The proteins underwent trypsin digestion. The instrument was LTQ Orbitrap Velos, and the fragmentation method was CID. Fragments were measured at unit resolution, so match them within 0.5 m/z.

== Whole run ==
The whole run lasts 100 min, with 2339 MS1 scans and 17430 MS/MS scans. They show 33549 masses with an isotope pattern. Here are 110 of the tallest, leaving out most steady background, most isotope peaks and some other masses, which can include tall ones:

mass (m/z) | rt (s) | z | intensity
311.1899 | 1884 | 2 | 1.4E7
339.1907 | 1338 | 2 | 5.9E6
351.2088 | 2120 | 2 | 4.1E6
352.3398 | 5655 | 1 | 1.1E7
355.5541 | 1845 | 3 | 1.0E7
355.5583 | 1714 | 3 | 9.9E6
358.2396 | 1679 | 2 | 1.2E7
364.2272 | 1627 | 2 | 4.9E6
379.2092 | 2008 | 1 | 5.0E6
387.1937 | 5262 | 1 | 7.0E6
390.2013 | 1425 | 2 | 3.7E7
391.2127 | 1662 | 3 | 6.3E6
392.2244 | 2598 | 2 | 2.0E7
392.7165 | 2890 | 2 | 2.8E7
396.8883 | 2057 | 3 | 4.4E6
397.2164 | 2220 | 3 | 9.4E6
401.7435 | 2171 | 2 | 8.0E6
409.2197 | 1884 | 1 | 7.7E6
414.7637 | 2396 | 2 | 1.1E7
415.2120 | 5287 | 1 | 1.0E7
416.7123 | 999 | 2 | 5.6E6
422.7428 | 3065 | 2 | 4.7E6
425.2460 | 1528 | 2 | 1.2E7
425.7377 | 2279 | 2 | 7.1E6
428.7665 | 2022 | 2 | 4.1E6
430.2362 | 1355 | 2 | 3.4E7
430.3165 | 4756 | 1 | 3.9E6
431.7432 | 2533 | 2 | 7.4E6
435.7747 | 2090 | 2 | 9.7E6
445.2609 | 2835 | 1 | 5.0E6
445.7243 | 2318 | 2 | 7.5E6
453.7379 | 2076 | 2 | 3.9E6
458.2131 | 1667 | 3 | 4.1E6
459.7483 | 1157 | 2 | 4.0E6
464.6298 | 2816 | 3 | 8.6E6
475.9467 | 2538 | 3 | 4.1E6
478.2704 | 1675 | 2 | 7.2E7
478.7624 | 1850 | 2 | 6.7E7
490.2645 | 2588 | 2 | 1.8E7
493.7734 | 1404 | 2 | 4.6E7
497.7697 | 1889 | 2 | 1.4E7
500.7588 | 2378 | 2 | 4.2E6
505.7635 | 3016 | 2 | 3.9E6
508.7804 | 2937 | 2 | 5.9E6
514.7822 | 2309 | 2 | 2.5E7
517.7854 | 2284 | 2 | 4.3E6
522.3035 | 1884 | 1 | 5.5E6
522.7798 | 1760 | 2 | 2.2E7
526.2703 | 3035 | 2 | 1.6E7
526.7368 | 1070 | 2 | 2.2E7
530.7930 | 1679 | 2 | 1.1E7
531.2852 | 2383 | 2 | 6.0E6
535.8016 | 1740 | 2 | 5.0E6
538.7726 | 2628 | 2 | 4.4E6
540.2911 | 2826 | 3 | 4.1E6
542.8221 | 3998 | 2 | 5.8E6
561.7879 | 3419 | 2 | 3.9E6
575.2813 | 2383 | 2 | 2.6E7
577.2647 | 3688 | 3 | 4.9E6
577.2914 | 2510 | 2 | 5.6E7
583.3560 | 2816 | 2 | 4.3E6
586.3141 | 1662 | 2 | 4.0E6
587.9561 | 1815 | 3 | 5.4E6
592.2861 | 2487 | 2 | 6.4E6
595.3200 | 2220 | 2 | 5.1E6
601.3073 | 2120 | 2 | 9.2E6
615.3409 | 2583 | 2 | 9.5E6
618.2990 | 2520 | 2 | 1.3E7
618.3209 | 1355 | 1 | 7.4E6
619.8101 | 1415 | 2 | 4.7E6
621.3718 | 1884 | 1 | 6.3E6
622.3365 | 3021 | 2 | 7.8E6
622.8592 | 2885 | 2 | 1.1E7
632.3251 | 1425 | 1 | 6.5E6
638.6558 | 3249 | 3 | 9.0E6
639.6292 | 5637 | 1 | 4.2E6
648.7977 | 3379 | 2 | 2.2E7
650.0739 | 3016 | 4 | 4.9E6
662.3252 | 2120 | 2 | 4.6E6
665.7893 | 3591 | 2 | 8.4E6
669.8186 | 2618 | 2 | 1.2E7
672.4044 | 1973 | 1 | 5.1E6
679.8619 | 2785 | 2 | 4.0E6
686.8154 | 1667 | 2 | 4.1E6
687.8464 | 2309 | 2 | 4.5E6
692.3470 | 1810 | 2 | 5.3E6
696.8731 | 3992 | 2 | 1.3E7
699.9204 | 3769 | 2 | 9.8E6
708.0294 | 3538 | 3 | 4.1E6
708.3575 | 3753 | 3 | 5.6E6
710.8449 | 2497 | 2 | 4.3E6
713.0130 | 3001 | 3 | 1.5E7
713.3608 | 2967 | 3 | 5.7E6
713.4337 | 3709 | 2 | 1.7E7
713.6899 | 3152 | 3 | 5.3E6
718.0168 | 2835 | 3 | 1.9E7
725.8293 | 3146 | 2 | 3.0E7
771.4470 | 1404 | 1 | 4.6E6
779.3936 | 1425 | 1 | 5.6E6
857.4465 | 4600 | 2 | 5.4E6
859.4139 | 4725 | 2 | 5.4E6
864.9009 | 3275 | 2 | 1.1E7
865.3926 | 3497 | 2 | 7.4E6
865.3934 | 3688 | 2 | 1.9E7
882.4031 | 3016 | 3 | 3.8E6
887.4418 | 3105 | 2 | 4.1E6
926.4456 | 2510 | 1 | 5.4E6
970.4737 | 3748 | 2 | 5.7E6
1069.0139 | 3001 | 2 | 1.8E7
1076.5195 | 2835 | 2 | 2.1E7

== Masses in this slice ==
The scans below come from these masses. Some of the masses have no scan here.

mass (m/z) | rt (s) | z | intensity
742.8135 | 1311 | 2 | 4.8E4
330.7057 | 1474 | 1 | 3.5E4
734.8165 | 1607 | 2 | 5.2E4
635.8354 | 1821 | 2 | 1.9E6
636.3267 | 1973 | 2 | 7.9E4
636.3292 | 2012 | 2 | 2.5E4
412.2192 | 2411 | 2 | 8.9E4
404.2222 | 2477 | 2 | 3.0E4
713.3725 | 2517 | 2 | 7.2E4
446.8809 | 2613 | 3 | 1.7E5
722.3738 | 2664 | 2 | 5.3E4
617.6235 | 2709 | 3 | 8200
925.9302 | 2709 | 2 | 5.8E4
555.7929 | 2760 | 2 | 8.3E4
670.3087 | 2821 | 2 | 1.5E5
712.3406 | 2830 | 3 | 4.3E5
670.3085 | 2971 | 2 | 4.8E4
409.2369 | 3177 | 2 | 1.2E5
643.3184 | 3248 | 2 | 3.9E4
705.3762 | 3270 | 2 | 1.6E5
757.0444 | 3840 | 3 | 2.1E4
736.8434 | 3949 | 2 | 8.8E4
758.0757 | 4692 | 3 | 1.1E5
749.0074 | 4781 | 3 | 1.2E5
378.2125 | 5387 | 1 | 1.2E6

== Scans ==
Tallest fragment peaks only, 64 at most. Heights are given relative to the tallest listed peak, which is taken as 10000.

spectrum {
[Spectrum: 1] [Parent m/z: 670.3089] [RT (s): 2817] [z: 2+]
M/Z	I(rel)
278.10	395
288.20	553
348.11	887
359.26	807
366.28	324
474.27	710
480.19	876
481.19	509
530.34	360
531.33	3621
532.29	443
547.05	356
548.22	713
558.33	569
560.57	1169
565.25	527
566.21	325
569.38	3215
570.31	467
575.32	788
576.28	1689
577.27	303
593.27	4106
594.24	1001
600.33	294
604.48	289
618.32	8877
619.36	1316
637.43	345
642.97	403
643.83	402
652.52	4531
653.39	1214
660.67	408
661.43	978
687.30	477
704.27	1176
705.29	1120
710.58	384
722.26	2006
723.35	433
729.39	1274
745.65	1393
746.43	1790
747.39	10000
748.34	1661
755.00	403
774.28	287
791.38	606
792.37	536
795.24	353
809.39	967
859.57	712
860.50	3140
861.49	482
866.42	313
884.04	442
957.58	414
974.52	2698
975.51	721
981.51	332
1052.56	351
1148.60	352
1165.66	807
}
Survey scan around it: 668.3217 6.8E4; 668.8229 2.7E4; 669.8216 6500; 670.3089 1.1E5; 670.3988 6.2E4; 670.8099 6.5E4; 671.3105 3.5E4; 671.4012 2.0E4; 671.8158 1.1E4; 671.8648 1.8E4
Peak annotations:
288.20: y2
359.26: y3
474.27: y4
531.33: y5
618.32: y6
747.39: y7
860.50: y8
974.52: y9
569.38: y10++
366.28: b3
480.19: b4
593.27: b5
722.26: b6
809.39: b7
866.42: b8
981.51: b9
1052.56: b10
1165.66: b11
600.33: y6-H2O
729.39: y7-H2O
957.58: y9-NH3
348.11: b3-H2O
575.32: b5-H2O
576.28: b5-NH3
704.27: b6-H2O
791.38: b7-H2O
565.25: a5
661.43: prec-H2O++
532.29: y5 isotope
577.27: b5-NH3 isotope
594.24: b5 isotope
619.36: y6 isotope
723.35: b6 isotope
748.34: y7 isotope
861.49: y8 isotope
975.51: y9 isotope
Interpretation: DSYNLQ[Deamidated]SGDALR, 0.85; alternatively DSYN[Deamidated]LQSGDALR, 0.15

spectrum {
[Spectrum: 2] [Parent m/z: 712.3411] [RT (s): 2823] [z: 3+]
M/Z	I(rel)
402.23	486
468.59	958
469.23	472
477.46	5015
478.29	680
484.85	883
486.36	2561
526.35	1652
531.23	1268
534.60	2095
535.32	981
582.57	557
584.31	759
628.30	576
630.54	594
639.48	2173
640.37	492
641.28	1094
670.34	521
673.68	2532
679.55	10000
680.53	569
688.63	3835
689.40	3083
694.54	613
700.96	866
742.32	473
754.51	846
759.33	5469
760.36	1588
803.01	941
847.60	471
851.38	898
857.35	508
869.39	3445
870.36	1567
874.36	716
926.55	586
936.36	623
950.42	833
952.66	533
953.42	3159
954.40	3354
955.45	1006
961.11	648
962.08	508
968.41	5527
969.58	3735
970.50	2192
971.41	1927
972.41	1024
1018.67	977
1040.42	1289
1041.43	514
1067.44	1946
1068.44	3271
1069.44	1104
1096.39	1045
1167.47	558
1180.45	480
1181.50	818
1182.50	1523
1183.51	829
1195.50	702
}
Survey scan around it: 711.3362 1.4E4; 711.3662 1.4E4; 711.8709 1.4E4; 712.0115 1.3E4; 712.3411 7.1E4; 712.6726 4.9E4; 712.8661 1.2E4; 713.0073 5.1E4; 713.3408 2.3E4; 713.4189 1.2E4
Peak annotations: -
Interpretation: no confident match

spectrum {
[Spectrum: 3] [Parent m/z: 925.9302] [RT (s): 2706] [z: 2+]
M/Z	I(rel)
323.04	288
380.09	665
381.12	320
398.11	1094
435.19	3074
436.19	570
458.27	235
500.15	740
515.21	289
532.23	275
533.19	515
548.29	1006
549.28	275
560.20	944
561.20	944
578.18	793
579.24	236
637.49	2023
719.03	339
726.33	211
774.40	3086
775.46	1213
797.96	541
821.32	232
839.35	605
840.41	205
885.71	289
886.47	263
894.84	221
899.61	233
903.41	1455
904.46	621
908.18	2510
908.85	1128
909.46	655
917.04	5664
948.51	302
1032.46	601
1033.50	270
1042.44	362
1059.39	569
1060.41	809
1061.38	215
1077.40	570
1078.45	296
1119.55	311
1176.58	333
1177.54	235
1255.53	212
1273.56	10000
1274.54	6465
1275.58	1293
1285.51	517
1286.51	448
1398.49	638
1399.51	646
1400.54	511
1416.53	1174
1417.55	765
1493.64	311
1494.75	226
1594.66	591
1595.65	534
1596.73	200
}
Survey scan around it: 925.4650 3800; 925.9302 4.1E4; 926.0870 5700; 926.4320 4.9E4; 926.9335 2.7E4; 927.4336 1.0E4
Peak annotations:
435.19: y3
548.29: y4
774.40: y6
903.41: y7
1032.46: y8
1119.55: y9
1176.58: y10
1273.56: y11
637.49: y11++
1493.64: y13
1594.66: y14
797.96: y14++
578.18: b5
948.51: b9
1077.40: b10
1416.53: b13
1255.53: y11-H2O
398.11: b4-NH3
560.20: b5-H2O
561.20: b5-NH3
1059.39: b10-H2O
1060.41: b10-NH3
1285.51: b12-H2O
1398.49: b13-H2O
1399.51: b13-NH3
917.04: prec-H2O++
436.19: y3 isotope
549.28: y4 isotope
579.24: b5 isotope
775.46: y6 isotope
904.46: y7 isotope
1033.50: y8 isotope
1061.38: b10-NH3 isotope
1078.45: b10 isotope
1177.54: y10 isotope
1274.54: y11 isotope
1400.54: b13-NH3 isotope
1417.55: b13 isotope
1494.75: y13 isotope
1595.65: y14 isotope
Interpretation: QQTGYPGSEEPEIPYR, 0.99

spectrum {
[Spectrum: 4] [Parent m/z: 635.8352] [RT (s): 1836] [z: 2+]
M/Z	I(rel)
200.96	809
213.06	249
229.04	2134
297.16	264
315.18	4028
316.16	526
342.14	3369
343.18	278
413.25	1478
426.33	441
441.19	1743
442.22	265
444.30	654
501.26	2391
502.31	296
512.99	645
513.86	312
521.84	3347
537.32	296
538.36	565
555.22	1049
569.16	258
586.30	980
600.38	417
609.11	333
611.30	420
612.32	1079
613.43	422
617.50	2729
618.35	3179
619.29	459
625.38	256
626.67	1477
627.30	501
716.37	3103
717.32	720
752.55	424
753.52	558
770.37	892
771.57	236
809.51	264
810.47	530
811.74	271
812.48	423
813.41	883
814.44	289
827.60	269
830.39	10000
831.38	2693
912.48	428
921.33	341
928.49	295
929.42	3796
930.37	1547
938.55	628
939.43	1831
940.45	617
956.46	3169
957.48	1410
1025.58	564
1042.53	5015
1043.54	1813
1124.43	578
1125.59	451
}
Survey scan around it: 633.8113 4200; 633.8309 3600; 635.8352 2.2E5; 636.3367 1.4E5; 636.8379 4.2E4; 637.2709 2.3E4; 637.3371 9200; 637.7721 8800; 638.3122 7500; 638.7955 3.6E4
Peak annotations:
315.18: y3
444.30: y4
501.26: y5
716.37: y7
830.39: y8
929.42: y9
1042.53: y10
521.84: y10++
586.30: y11++
229.04: b2
342.14: b3
441.19: b4
555.22: b5
770.37: b7
956.46: b9
1124.43: b11
297.16: y3-H2O
611.30: y6-H2O
612.32: y6-NH3
813.41: y8-NH3
912.48: y9-NH3
537.32: b5-H2O
538.36: b5-NH3
625.38: b6-NH3
809.51: b8-H2O
810.47: b8-NH3
938.55: b9-H2O
939.43: b9-NH3
413.25: a4
928.49: a9
200.96: a2 or y2-NH3
626.67: prec-H2O++
442.22: b4 isotope
502.31: y5 isotope
613.43: y6-NH3 isotope
717.32: y7 isotope
814.44: y8-NH3 isotope
831.38: y8 isotope
930.37: y9 isotope
940.45: b9-NH3 isotope
957.48: b9 isotope
1043.54: y10 isotope
1125.59: b11 isotope
Interpretation: VELVNSQGEPAK, 0.99

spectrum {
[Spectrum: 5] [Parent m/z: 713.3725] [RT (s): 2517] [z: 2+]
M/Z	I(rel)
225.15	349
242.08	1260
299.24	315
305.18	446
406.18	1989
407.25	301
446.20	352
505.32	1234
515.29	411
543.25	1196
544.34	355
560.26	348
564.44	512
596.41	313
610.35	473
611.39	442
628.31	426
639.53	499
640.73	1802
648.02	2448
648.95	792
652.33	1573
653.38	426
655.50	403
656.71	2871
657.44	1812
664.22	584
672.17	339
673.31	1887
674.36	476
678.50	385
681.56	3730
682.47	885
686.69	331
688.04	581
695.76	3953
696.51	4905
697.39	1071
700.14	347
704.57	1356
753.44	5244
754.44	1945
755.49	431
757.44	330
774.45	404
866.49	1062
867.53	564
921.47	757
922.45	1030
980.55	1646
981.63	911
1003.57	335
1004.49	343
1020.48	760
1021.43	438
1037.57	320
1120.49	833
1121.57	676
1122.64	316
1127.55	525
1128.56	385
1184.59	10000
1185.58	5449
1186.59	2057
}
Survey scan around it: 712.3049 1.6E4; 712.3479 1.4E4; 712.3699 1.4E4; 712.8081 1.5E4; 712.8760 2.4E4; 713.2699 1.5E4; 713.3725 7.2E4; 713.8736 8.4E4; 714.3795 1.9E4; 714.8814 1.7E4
Peak annotations:
305.18: y3
406.18: y4
505.32: y5
652.33: y6
753.44: y7
866.49: y8
980.55: y9
1127.55: y10
564.44: y10++
1184.59: y11
656.71: y12++
242.08: b2
299.24: b3
446.20: b4
560.26: b5
673.31: b6
774.45: b7
921.47: b8
1020.48: b9
1121.57: b10
648.02: y12-H2O++
225.15: b2-NH3
543.25: b5-NH3
757.44: b7-NH3
1003.57: b9-NH3
704.57: prec-H2O++
407.25: y4 isotope
544.34: b5-NH3 isotope
653.38: y6 isotope
674.36: b6 isotope
754.44: y7 isotope
867.53: y8 isotope
981.63: y9 isotope
1021.43: b9 isotope
1122.64: b10 isotope
1128.56: y10 isotope
1185.58: y11 isotope
Interpretation: IQGM[Oxidation]NITFVTSAK, 0.99

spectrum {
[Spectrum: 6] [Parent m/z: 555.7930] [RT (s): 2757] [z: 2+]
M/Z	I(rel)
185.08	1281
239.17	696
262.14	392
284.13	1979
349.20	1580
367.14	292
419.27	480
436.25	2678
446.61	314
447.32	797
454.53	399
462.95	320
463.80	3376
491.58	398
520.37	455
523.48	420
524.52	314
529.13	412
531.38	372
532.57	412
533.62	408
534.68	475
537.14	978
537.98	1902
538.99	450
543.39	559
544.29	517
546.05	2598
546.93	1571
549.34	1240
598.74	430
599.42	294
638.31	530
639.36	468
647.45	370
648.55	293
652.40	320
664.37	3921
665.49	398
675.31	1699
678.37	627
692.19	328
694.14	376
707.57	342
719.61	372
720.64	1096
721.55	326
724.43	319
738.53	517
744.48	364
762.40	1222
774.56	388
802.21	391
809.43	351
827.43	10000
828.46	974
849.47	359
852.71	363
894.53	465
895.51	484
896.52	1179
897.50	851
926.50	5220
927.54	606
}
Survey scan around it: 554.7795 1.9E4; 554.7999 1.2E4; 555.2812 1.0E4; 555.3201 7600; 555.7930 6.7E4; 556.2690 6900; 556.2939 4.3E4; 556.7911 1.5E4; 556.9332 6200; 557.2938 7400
Peak annotations:
262.14: y2
349.20: y3
436.25: y4
549.34: y5
664.37: y6
827.43: y7
926.50: y8
463.80: y8++
185.08: b2
284.13: b3
447.32: b4
675.31: b6
762.40: b7
849.47: b8
531.38: y5-H2O
809.43: y7-H2O
744.48: b7-H2O
665.49: y6 isotope
828.46: y7 isotope
927.54: y8 isotope
Interpretation: ALVYDLSSSR, 0.99

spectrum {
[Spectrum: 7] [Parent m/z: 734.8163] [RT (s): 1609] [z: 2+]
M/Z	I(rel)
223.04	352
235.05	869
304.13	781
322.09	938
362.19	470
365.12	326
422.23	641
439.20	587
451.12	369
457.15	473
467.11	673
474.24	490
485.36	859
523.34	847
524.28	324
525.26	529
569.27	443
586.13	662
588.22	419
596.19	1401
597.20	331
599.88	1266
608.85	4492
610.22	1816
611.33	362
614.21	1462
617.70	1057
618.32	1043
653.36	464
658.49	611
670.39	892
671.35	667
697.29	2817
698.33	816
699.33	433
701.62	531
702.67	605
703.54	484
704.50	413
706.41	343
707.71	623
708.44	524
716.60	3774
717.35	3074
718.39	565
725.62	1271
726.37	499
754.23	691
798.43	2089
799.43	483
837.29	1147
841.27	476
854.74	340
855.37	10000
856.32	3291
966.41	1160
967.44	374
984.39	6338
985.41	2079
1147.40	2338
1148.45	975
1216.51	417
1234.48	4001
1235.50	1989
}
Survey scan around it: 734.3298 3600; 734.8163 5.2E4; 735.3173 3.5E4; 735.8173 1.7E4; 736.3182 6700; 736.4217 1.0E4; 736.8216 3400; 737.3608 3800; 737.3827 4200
Peak annotations:
365.12: y3
422.23: y4
523.34: y5
610.22: y6
697.29: y7
798.43: y8
855.37: y9
984.39: y10
1147.40: y11
1234.48: y12
617.70: y12++
235.05: b2
322.09: b3
485.36: b4
614.21: b5
837.29: y9-H2O
966.41: y10-H2O
1216.51: y12-H2O
608.85: y12-H2O++
304.13: b3-H2O
467.11: b4-H2O
596.19: b5-H2O
754.23: b7-H2O
841.27: b8-H2O
457.15: a4
586.13: a5
725.62: prec-H2O++
524.28: y5 isotope
611.33: y6 isotope
698.33: y7 isotope
799.43: y8 isotope
856.32: y9 isotope
985.41: y10 isotope
1148.45: y11 isotope
1235.50: y12 isotope
Interpretation: YASYEGTSSTGSMK, 0.98

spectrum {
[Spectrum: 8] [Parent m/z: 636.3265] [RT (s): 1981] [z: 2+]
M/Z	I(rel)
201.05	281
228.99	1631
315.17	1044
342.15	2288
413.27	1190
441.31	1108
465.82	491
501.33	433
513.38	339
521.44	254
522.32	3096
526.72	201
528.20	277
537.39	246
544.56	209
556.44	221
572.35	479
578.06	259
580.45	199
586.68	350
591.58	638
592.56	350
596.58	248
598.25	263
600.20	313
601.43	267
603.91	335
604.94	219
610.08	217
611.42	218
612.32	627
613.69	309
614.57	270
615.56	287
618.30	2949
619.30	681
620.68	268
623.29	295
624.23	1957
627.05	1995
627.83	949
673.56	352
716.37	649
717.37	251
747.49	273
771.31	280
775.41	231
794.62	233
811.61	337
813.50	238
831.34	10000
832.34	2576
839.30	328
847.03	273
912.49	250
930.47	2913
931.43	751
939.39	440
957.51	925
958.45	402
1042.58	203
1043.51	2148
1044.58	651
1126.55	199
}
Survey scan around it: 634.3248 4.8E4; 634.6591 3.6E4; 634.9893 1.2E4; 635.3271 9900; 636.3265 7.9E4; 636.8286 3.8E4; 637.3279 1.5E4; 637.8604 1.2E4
Compared with scan 4, the neutral mass is about 0.98 Da heavier. Shared peaks include scan 4's b2, b3, b4, y3, y5, y7 and y10++.
Peak annotations:
315.17: y3
501.33: y5
716.37: y7
831.34: y8
930.47: y9
465.82: y9++
1043.51: y10
522.32: y10++
228.99: b2
342.15: b3
441.31: b4
771.31: b7
957.51: b9
612.32: y6-NH3
912.49: y9-H2O
939.39: b9-H2O
413.27: a4
528.20: a5
627.05: prec-H2O++
717.37: y7 isotope
832.34: y8 isotope
931.43: y9 isotope
958.45: b9 isotope
1044.58: y10 isotope
Interpretation: VELVN[Deamidated]SQGEPAK, 0.95

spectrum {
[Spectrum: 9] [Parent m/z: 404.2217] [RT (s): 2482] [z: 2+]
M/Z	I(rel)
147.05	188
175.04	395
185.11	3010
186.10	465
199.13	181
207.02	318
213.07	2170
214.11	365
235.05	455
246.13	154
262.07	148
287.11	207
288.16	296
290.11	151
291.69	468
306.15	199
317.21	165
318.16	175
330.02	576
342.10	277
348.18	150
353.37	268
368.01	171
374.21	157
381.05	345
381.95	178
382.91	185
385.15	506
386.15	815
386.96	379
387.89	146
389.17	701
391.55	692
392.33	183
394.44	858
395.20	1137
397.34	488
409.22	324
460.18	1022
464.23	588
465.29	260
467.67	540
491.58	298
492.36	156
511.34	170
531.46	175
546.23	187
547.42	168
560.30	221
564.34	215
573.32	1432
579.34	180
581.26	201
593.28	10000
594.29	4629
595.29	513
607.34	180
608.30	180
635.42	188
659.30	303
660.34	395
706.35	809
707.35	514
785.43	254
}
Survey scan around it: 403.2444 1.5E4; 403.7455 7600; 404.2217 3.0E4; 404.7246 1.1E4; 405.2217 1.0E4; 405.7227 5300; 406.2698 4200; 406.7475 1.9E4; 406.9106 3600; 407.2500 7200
Peak annotations: -
Interpretation: no reliable match

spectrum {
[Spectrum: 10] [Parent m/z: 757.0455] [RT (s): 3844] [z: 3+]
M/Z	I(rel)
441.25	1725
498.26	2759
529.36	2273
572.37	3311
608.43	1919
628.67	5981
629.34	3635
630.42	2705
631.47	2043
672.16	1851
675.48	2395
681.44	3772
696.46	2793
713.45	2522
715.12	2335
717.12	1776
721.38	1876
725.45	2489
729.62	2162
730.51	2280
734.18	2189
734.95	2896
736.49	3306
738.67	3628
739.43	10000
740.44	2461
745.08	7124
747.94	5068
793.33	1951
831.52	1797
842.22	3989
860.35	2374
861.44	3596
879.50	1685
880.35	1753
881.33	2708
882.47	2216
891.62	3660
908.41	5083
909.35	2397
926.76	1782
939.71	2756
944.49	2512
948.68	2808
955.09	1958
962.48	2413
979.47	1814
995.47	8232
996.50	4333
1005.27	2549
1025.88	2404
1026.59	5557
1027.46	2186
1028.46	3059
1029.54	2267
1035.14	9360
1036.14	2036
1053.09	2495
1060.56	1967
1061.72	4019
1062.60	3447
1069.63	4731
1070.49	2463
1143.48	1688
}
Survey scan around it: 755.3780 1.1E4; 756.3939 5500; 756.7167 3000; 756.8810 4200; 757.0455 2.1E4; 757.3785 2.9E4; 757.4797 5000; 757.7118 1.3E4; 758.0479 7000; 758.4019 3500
Peak annotations:
608.43: y5
736.49: y6
793.33: y7
908.41: y8
995.47: y9
891.62: y17++
1035.14: y20++
860.35: b9
1060.56: b11
681.44: b14++
738.67: b15++
831.52: b17++
948.68: b19++
572.37: b12-H2O++
909.35: y8 isotope
996.50: y9 isotope
Interpretation: TVSEATDGVTVTLSN[Deamidated]GQSFNIK, 0.90

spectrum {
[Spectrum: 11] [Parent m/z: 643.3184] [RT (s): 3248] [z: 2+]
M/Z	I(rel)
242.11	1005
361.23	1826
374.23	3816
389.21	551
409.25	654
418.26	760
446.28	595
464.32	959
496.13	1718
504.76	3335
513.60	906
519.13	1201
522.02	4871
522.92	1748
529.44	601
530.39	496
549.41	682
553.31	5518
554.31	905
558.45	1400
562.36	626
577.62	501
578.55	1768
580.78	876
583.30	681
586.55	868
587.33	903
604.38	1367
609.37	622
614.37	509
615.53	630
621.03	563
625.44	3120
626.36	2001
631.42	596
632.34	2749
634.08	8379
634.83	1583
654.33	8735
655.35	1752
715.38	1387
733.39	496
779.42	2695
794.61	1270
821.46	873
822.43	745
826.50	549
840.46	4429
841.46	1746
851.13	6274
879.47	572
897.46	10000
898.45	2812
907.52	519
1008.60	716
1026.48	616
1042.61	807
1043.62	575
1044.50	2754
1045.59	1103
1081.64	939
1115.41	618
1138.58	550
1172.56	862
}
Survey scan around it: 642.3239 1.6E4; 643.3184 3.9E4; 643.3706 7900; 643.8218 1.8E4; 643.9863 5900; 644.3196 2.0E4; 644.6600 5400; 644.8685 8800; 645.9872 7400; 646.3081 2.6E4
Peak annotations:
409.25: y3
496.13: y4
553.31: y5
654.33: y6
840.46: y7
897.46: y8
1044.50: y9
1115.41: y10
558.45: y10++
1172.56: y11
242.11: b3
389.21: b4
446.28: b5
632.34: b6
733.39: b7
879.47: y8-H2O
1026.48: y9-H2O
549.41: y10-H2O++
614.37: b6-H2O
715.38: b7-H2O
361.23: a4
418.26: a5
604.38: a6
634.08: prec-H2O++
554.31: y5 isotope
655.35: y6 isotope
841.46: y7 isotope
898.45: y8 isotope
1045.59: y9 isotope
Interpretation: IGAFGWTGSYAR, 0.99

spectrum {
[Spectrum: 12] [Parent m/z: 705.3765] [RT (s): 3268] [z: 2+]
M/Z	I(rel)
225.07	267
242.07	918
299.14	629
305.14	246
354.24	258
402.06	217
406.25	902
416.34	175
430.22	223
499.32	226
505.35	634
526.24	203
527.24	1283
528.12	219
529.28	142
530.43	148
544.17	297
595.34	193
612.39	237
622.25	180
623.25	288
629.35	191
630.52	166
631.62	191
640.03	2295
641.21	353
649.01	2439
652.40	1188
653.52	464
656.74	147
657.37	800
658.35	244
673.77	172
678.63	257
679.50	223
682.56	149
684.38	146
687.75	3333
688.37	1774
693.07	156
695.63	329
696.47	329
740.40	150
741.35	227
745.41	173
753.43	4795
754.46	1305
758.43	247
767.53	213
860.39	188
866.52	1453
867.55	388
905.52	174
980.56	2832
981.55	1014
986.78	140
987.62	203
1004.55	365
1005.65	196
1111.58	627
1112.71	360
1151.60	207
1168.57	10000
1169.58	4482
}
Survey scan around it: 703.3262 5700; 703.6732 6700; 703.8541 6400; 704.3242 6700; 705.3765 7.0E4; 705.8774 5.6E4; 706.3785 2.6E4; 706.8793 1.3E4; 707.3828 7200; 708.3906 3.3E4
Against scan 5, this peptide measures about 15.99 Da lighter. Recurring here: that scan's b3, y3, y4, y5, y6, y7, y8 and y9. Shifted by that mass: that scan's b4 to 430.22, b5 to 544.17, b6 to 657.37, b7 to 758.43, b8 to 905.52.
Peak annotations:
305.14: y3
406.25: y4
505.35: y5
652.40: y6
753.43: y7
866.52: y8
980.56: y9
1111.58: y10
1168.57: y11
649.01: y12++
242.07: b2
299.14: b3
430.22: b4
544.17: b5
657.37: b6
758.43: b7
905.52: b8
1004.55: b9
1151.60: y11-NH3
640.03: y12-H2O++
225.07: b2-NH3
526.24: b5-H2O
527.24: b5-NH3
740.40: b7-H2O
741.35: b7-NH3
987.62: b9-NH3
696.47: prec-H2O++
528.12: b5-NH3 isotope
653.52: y6 isotope
658.35: b6 isotope
754.46: y7 isotope
867.55: y8 isotope
981.55: y9 isotope
1005.65: b9 isotope
1112.71: y10 isotope
1169.58: y11 isotope
Interpretation: IQGMNITFVTSAK, 0.99

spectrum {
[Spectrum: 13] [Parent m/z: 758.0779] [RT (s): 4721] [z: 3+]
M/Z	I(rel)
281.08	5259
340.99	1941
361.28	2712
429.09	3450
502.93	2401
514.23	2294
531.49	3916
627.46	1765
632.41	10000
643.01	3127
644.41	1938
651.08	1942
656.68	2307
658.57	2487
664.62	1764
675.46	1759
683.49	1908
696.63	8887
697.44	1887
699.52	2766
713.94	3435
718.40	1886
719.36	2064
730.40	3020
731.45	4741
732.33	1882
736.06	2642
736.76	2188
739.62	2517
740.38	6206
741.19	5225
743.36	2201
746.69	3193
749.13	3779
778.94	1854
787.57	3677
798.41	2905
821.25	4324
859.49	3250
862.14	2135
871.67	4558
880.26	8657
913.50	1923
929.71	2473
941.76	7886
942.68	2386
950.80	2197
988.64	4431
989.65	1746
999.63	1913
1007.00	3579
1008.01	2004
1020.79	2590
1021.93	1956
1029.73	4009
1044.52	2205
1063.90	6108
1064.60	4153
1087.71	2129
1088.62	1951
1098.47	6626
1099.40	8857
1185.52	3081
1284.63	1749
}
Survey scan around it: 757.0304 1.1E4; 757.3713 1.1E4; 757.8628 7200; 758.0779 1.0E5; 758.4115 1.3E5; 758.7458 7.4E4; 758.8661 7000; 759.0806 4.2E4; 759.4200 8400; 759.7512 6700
Peak annotations:
531.49: y5
632.41: y6
731.45: y7
859.49: y8
988.64: y9
1087.71: y10
787.57: y14++
880.26: y16++
929.71: y17++
1029.73: y19++
514.23: b5
699.52: b7
798.41: b8
999.63: b10
1185.52: b11
1284.63: b12
643.01: b12++
821.25: b15++
871.67: b16++
950.80: b18++
1007.00: b19++
1063.90: b20++
732.33: y7 isotope
989.65: y9 isotope
Interpretation: TLEAVGQVNSWVEQVTTGLIK, 0.99

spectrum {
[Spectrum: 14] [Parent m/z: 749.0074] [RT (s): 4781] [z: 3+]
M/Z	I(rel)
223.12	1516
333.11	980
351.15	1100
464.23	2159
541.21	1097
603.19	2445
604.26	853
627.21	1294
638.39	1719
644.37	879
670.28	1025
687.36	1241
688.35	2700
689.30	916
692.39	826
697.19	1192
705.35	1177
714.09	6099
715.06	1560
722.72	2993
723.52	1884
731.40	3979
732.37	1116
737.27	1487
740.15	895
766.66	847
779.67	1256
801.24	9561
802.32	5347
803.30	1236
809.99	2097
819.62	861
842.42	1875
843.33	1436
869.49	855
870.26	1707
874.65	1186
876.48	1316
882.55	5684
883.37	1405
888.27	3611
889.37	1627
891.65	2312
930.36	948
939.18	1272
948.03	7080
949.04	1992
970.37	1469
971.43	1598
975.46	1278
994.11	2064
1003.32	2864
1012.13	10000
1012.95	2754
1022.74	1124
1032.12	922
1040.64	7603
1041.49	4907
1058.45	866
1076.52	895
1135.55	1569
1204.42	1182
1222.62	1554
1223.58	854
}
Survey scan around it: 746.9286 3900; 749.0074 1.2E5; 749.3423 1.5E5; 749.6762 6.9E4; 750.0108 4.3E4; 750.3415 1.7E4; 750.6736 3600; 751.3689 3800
Peak annotations:
223.12: y2
351.15: y3
464.23: y4
627.21: y5
714.09: y6
842.42: y7
970.37: y8
541.21: b4
688.35: b5
801.24: b6
888.27: b7
975.46: b8
1076.52: b9
1204.42: b10
638.39: b11++
766.66: b13++
809.99: b14++
891.65: b15++
948.03: b16++
1012.13: b17++
1040.64: b18++
333.11: y3-H2O
670.28: b5-H2O
870.26: b7-H2O
1058.45: b9-H2O
882.55: b15-H2O++
689.30: b5 isotope
715.06: y6 isotope
802.32: b6 isotope
889.37: b7 isotope
Interpretation: YDDFFLSSTQAQQSYLQGF, 0.99

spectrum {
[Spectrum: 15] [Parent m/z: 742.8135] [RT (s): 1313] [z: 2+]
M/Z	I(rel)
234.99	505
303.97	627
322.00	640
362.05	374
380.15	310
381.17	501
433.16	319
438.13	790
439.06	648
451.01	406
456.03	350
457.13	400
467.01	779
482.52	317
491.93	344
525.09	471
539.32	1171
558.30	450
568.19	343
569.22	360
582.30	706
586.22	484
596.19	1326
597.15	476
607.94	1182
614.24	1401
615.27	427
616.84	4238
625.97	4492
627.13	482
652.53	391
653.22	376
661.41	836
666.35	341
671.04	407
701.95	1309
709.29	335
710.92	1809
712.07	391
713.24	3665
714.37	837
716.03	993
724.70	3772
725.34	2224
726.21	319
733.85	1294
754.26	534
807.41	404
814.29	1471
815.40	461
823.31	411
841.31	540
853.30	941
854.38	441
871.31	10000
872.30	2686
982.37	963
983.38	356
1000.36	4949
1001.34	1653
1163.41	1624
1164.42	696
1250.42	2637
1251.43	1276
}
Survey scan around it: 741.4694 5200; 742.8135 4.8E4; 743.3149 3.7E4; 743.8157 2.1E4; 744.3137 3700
Relative to scan 7, this peptide measures about 15.99 Da heavier. Shared peaks include scan 7's b2, b3 and b5. Shifted by that mass: scan 7's y3 to 381.17, y4 to 438.13, y5 to 539.32, y7 to 713.24, y8 to 814.29.
Peak annotations:
381.17: y3
438.13: y4
539.32: y5
713.24: y7
814.29: y8
871.31: y9
1000.36: y10
1163.41: y11
582.30: y11++
1250.42: y12
625.97: y12++
661.41: y13++
234.99: b2
322.00: b3
614.24: b5
853.30: y9-H2O
982.37: y10-H2O
616.84: y12-H2O++
303.97: b3-H2O
596.19: b5-H2O
653.22: b6-H2O
754.26: b7-H2O
841.31: b8-H2O
457.13: a4
586.22: a5
733.85: prec-H2O++
615.27: b5 isotope
714.37: y7 isotope
815.40: y8 isotope
872.30: y9 isotope
1001.34: y10 isotope
1164.42: y11 isotope
1251.43: y12 isotope
Interpretation: YASYEGTSSTGSM[Oxidation]K, 0.99

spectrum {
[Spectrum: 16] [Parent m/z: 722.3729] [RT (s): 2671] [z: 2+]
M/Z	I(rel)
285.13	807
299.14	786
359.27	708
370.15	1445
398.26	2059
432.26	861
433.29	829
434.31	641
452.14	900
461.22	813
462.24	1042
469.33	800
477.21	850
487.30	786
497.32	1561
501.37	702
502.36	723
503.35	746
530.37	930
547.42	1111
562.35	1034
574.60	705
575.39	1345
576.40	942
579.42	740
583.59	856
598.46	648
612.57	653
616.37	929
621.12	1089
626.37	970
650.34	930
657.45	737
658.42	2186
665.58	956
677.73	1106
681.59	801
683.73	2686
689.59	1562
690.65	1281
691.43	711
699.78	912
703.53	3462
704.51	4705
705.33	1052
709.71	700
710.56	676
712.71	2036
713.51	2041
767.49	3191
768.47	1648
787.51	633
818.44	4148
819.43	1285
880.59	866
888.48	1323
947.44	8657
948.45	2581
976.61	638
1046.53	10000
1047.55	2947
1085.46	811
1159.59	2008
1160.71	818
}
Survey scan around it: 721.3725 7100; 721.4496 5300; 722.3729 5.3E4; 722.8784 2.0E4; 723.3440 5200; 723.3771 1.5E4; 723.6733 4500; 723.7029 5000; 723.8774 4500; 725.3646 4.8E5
Peak annotations:
359.27: y3
487.30: y4
616.37: y5
703.53: y6
818.44: y7
947.44: y8
1046.53: y9
1159.59: y10
285.13: b4
398.26: b5
497.32: b6
626.37: b7
1085.46: b11
469.33: a6 or y4-H2O
713.51: prec-H2O++
819.43: y7 isotope
948.45: y8 isotope
1047.55: y9 isotope
1160.71: y10 isotope
Interpretation: VGGAIVEDSEQLAR, 0.99

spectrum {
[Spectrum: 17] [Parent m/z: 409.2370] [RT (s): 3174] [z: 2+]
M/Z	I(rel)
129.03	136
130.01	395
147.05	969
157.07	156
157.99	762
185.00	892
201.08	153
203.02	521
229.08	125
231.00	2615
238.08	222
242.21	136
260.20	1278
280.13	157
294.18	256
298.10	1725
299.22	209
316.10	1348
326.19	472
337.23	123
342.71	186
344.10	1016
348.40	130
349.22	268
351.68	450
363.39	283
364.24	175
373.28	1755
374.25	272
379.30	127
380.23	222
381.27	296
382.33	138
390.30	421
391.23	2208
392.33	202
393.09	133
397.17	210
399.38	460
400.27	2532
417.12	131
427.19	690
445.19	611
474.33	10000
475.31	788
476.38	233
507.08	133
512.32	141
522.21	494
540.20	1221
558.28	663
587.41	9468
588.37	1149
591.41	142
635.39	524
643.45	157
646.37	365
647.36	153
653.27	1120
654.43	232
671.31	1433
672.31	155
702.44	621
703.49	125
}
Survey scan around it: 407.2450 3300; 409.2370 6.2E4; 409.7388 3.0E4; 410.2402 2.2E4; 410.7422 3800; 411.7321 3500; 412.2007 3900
Peak annotations:
147.05: y1
260.20: y2
373.28: y3
474.33: y4
587.41: y5
294.18: y5++
702.44: y6
351.68: y6++
231.00: b2
344.10: b3
445.19: b4
558.28: b5
671.31: b6
130.01: y1-NH3
326.19: b3-H2O
427.19: b4-H2O
540.20: b5-H2O
653.27: b6-H2O
203.02: a2
316.10: a3
400.27: prec-H2O++
374.25: y3 isotope
475.31: y4 isotope
588.37: y5 isotope
654.43: b6-H2O isotope
672.31: b6 isotope
703.49: y6 isotope
Interpretation: DDLTILK, 0.45; alternatively DDLTLLK, 0.45

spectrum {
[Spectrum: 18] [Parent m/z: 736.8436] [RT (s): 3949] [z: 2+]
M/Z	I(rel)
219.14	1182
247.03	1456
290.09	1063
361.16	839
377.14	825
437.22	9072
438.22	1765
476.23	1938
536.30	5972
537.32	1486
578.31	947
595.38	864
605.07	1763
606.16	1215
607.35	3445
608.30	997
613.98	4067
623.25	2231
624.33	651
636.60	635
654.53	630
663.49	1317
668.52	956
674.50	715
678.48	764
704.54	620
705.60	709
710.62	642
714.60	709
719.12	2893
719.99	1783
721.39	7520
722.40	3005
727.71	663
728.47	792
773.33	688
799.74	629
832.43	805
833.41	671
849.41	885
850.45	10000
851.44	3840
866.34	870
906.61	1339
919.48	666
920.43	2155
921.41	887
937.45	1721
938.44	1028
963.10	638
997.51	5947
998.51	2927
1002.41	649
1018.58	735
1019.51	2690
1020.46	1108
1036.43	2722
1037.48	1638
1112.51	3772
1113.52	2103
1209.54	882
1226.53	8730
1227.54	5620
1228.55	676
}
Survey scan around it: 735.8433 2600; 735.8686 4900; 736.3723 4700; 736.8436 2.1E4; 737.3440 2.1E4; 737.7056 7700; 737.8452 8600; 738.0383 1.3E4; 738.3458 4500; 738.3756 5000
Peak annotations:
290.09: y2
437.22: y3
536.30: y4
607.35: y5
721.39: y6
850.45: y7
997.51: y8
1112.51: y9
1226.53: y10
613.98: y10++
663.49: y11++
247.03: b2
361.16: b3
476.23: b4
623.25: b5
866.34: b7
937.45: b8
1036.43: b9
832.43: y7-H2O
1209.54: y10-NH3
849.41: b7-NH3
919.48: b8-H2O
920.43: b8-NH3
1018.58: b9-H2O
1019.51: b9-NH3
219.14: a2
595.38: a5
438.22: y3 isotope
537.32: y4 isotope
608.30: y5 isotope
624.33: b5 isotope
722.40: y6 isotope
851.44: y7 isotope
921.41: b8-NH3 isotope
938.44: b8 isotope
998.51: y8 isotope
1020.46: b9-NH3 isotope
1037.48: b9 isotope
1113.52: y9 isotope
1227.54: y10 isotope
Interpretation: FVNDFENAVFDR, 0.99

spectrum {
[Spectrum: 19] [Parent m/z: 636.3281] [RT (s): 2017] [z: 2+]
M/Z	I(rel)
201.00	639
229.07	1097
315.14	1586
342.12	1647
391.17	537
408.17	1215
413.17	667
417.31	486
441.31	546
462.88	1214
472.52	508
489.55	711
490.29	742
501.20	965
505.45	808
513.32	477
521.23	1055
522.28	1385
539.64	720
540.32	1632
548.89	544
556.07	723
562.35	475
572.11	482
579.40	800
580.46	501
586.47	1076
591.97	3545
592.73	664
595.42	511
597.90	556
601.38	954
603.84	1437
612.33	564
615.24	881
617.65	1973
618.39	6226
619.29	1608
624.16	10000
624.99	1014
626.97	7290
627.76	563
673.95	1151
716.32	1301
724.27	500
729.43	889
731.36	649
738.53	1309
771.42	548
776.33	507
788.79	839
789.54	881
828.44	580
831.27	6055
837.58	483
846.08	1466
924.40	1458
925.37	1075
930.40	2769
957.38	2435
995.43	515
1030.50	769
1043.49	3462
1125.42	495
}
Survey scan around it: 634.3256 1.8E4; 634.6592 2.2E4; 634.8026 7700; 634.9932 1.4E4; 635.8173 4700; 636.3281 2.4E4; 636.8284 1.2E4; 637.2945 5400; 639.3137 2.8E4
Same precursor as scan 8. Shared peaks include that scan's b9, y3, y5, y7, y8, y9, y10 and y10++.
Peak annotations:
315.14: y3
501.20: y5
716.32: y7
831.27: y8
930.40: y9
1043.49: y10
522.28: y10++
229.07: b2
342.12: b3
441.31: b4
771.42: b7
828.44: b8
957.38: b9
1125.42: b11
612.33: y6-NH3
413.17: a4
615.24: a6
626.97: prec-H2O++
Interpretation: VELVN[Deamidated]SQGEPAK, 0.98

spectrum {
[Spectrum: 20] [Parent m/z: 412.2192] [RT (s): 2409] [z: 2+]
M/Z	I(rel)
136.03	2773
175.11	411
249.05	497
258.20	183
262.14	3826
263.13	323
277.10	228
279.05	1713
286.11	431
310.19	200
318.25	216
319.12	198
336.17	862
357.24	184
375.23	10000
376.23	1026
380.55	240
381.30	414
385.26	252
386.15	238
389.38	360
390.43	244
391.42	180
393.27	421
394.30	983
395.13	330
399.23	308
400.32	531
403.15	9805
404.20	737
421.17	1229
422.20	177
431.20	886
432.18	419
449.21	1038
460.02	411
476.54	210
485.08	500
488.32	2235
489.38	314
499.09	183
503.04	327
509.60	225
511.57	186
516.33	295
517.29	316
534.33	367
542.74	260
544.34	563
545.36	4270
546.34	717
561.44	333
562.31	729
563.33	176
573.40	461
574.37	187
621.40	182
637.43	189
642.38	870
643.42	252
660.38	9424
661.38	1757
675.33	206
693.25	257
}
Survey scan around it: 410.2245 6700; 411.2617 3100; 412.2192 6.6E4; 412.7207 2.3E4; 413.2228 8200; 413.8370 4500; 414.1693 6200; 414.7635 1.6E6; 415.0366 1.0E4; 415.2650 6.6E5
Peak annotations:
175.11: y1
262.14: y2
375.23: y3
488.32: y4
545.36: y5
660.38: y6
279.05: b2
336.17: b3
449.21: b4
562.31: b5
642.38: y6-H2O
431.20: b4-H2O
544.34: b5-H2O
421.17: a4
534.33: a5
403.15: prec-H2O++
376.23: y3 isotope
489.38: y4 isotope
546.34: y5 isotope
563.33: b5 isotope
661.38: y6 isotope
Interpretation: YN[Deamidated]GLLSR, 0.99

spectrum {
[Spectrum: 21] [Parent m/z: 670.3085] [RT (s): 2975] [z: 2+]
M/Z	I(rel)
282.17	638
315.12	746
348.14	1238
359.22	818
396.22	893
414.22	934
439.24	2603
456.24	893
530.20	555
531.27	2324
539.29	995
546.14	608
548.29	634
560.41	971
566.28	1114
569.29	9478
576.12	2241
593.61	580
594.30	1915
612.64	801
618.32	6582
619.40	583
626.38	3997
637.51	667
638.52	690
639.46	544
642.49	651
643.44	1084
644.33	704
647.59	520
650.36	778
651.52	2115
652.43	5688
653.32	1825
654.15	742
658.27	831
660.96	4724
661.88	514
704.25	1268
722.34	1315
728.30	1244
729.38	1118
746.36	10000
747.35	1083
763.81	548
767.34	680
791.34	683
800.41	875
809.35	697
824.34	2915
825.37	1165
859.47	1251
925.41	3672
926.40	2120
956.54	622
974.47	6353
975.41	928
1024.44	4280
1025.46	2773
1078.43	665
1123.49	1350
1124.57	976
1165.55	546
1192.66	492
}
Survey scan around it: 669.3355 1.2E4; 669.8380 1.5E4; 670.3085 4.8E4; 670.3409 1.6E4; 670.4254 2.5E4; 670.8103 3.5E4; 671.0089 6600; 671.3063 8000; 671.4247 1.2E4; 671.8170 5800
The same precursor as scan 1, but 3 min later. A modification may sit on another residue here, which would move the fragments between the two sites. Shared peaks include scan 1's b6, b7, b11, y3, y5, y6, y9 and y10++.
Peak annotations:
359.22: y3
531.27: y5
618.32: y6
746.36: y7
859.47: y8
974.47: y9
569.29: y10++
594.30: b5
722.34: b6
809.35: b7
1165.55: b11
456.24: y4-H2O
956.54: y9-H2O
560.41: y10-H2O++
348.14: b3-H2O
704.25: b6-H2O
791.34: b7-H2O
566.28: a5
660.96: prec-H2O++
619.40: y6 isotope
747.35: y7 isotope
975.41: y9 isotope
Interpretation: DSYN[Deamidated]LQSGDALR, 0.99

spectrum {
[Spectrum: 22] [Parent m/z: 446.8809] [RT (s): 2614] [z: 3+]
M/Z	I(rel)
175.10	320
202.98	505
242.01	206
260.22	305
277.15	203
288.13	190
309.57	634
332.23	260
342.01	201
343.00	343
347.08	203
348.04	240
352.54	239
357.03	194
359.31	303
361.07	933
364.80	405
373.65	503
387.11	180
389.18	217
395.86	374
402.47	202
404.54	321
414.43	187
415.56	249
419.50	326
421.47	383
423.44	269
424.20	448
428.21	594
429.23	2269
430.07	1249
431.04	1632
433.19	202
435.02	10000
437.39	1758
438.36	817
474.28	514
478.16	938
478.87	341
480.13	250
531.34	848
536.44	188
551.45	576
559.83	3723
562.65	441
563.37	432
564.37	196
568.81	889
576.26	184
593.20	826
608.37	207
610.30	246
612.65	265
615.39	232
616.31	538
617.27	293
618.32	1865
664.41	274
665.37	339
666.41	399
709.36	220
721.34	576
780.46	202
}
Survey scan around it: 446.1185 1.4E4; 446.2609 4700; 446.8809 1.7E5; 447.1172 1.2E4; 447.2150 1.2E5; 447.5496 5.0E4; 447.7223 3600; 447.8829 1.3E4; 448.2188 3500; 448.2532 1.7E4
Compared with scan 21, this peptide measures about 0.98 Da lighter. The peaks in common include scan 21's y3, y5, y6 and y10++.
Peak annotations:
359.31: y3
474.28: y4
531.34: y5
618.32: y6
373.65: y7++
568.81: y10++
202.98: b2
480.13: b4
593.20: b5
721.34: b6
361.07: b6++
478.16: y9-H2O++
559.83: y10-H2O++
Interpretation: DSYNLQSGDALR, 0.99

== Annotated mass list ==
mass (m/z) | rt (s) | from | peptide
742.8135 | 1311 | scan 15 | YASYEGTSSTGSM[Oxidation]K
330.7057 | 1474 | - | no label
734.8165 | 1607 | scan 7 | YASYEGTSSTGSMK
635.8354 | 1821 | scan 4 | VELVNSQGEPAK
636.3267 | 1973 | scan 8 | VELVN[Deamidated]SQGEPAK
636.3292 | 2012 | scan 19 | VELVN[Deamidated]SQGEPAK
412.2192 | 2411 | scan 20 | YN[Deamidated]GLLSR
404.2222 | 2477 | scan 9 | no label
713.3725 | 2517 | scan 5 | IQGM[Oxidation]NITFVTSAK
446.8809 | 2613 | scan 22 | DSYNLQSGDALR
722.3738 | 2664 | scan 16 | VGGAIVEDSEQLAR
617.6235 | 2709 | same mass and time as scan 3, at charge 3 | QQTGYPGSEEPEIPYR
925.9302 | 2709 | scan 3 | QQTGYPGSEEPEIPYR
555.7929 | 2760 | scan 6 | ALVYDLSSSR
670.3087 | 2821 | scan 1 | DSYNLQ[Deamidated]SGDALR (site uncertain)
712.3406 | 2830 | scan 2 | no label
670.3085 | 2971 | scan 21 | DSYN[Deamidated]LQSGDALR
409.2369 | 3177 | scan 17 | DDLTILK (I or L uncertain)
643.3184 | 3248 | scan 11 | IGAFGWTGSYAR
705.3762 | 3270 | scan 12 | IQGMNITFVTSAK
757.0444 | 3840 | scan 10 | TVSEATDGVTVTLSN[Deamidated]GQSFNIK
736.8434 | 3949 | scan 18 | FVNDFENAVFDR
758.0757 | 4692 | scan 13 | TLEAVGQVNSWVEQVTTGLIK
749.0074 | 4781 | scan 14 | YDDFFLSSTQAQQSYLQGF
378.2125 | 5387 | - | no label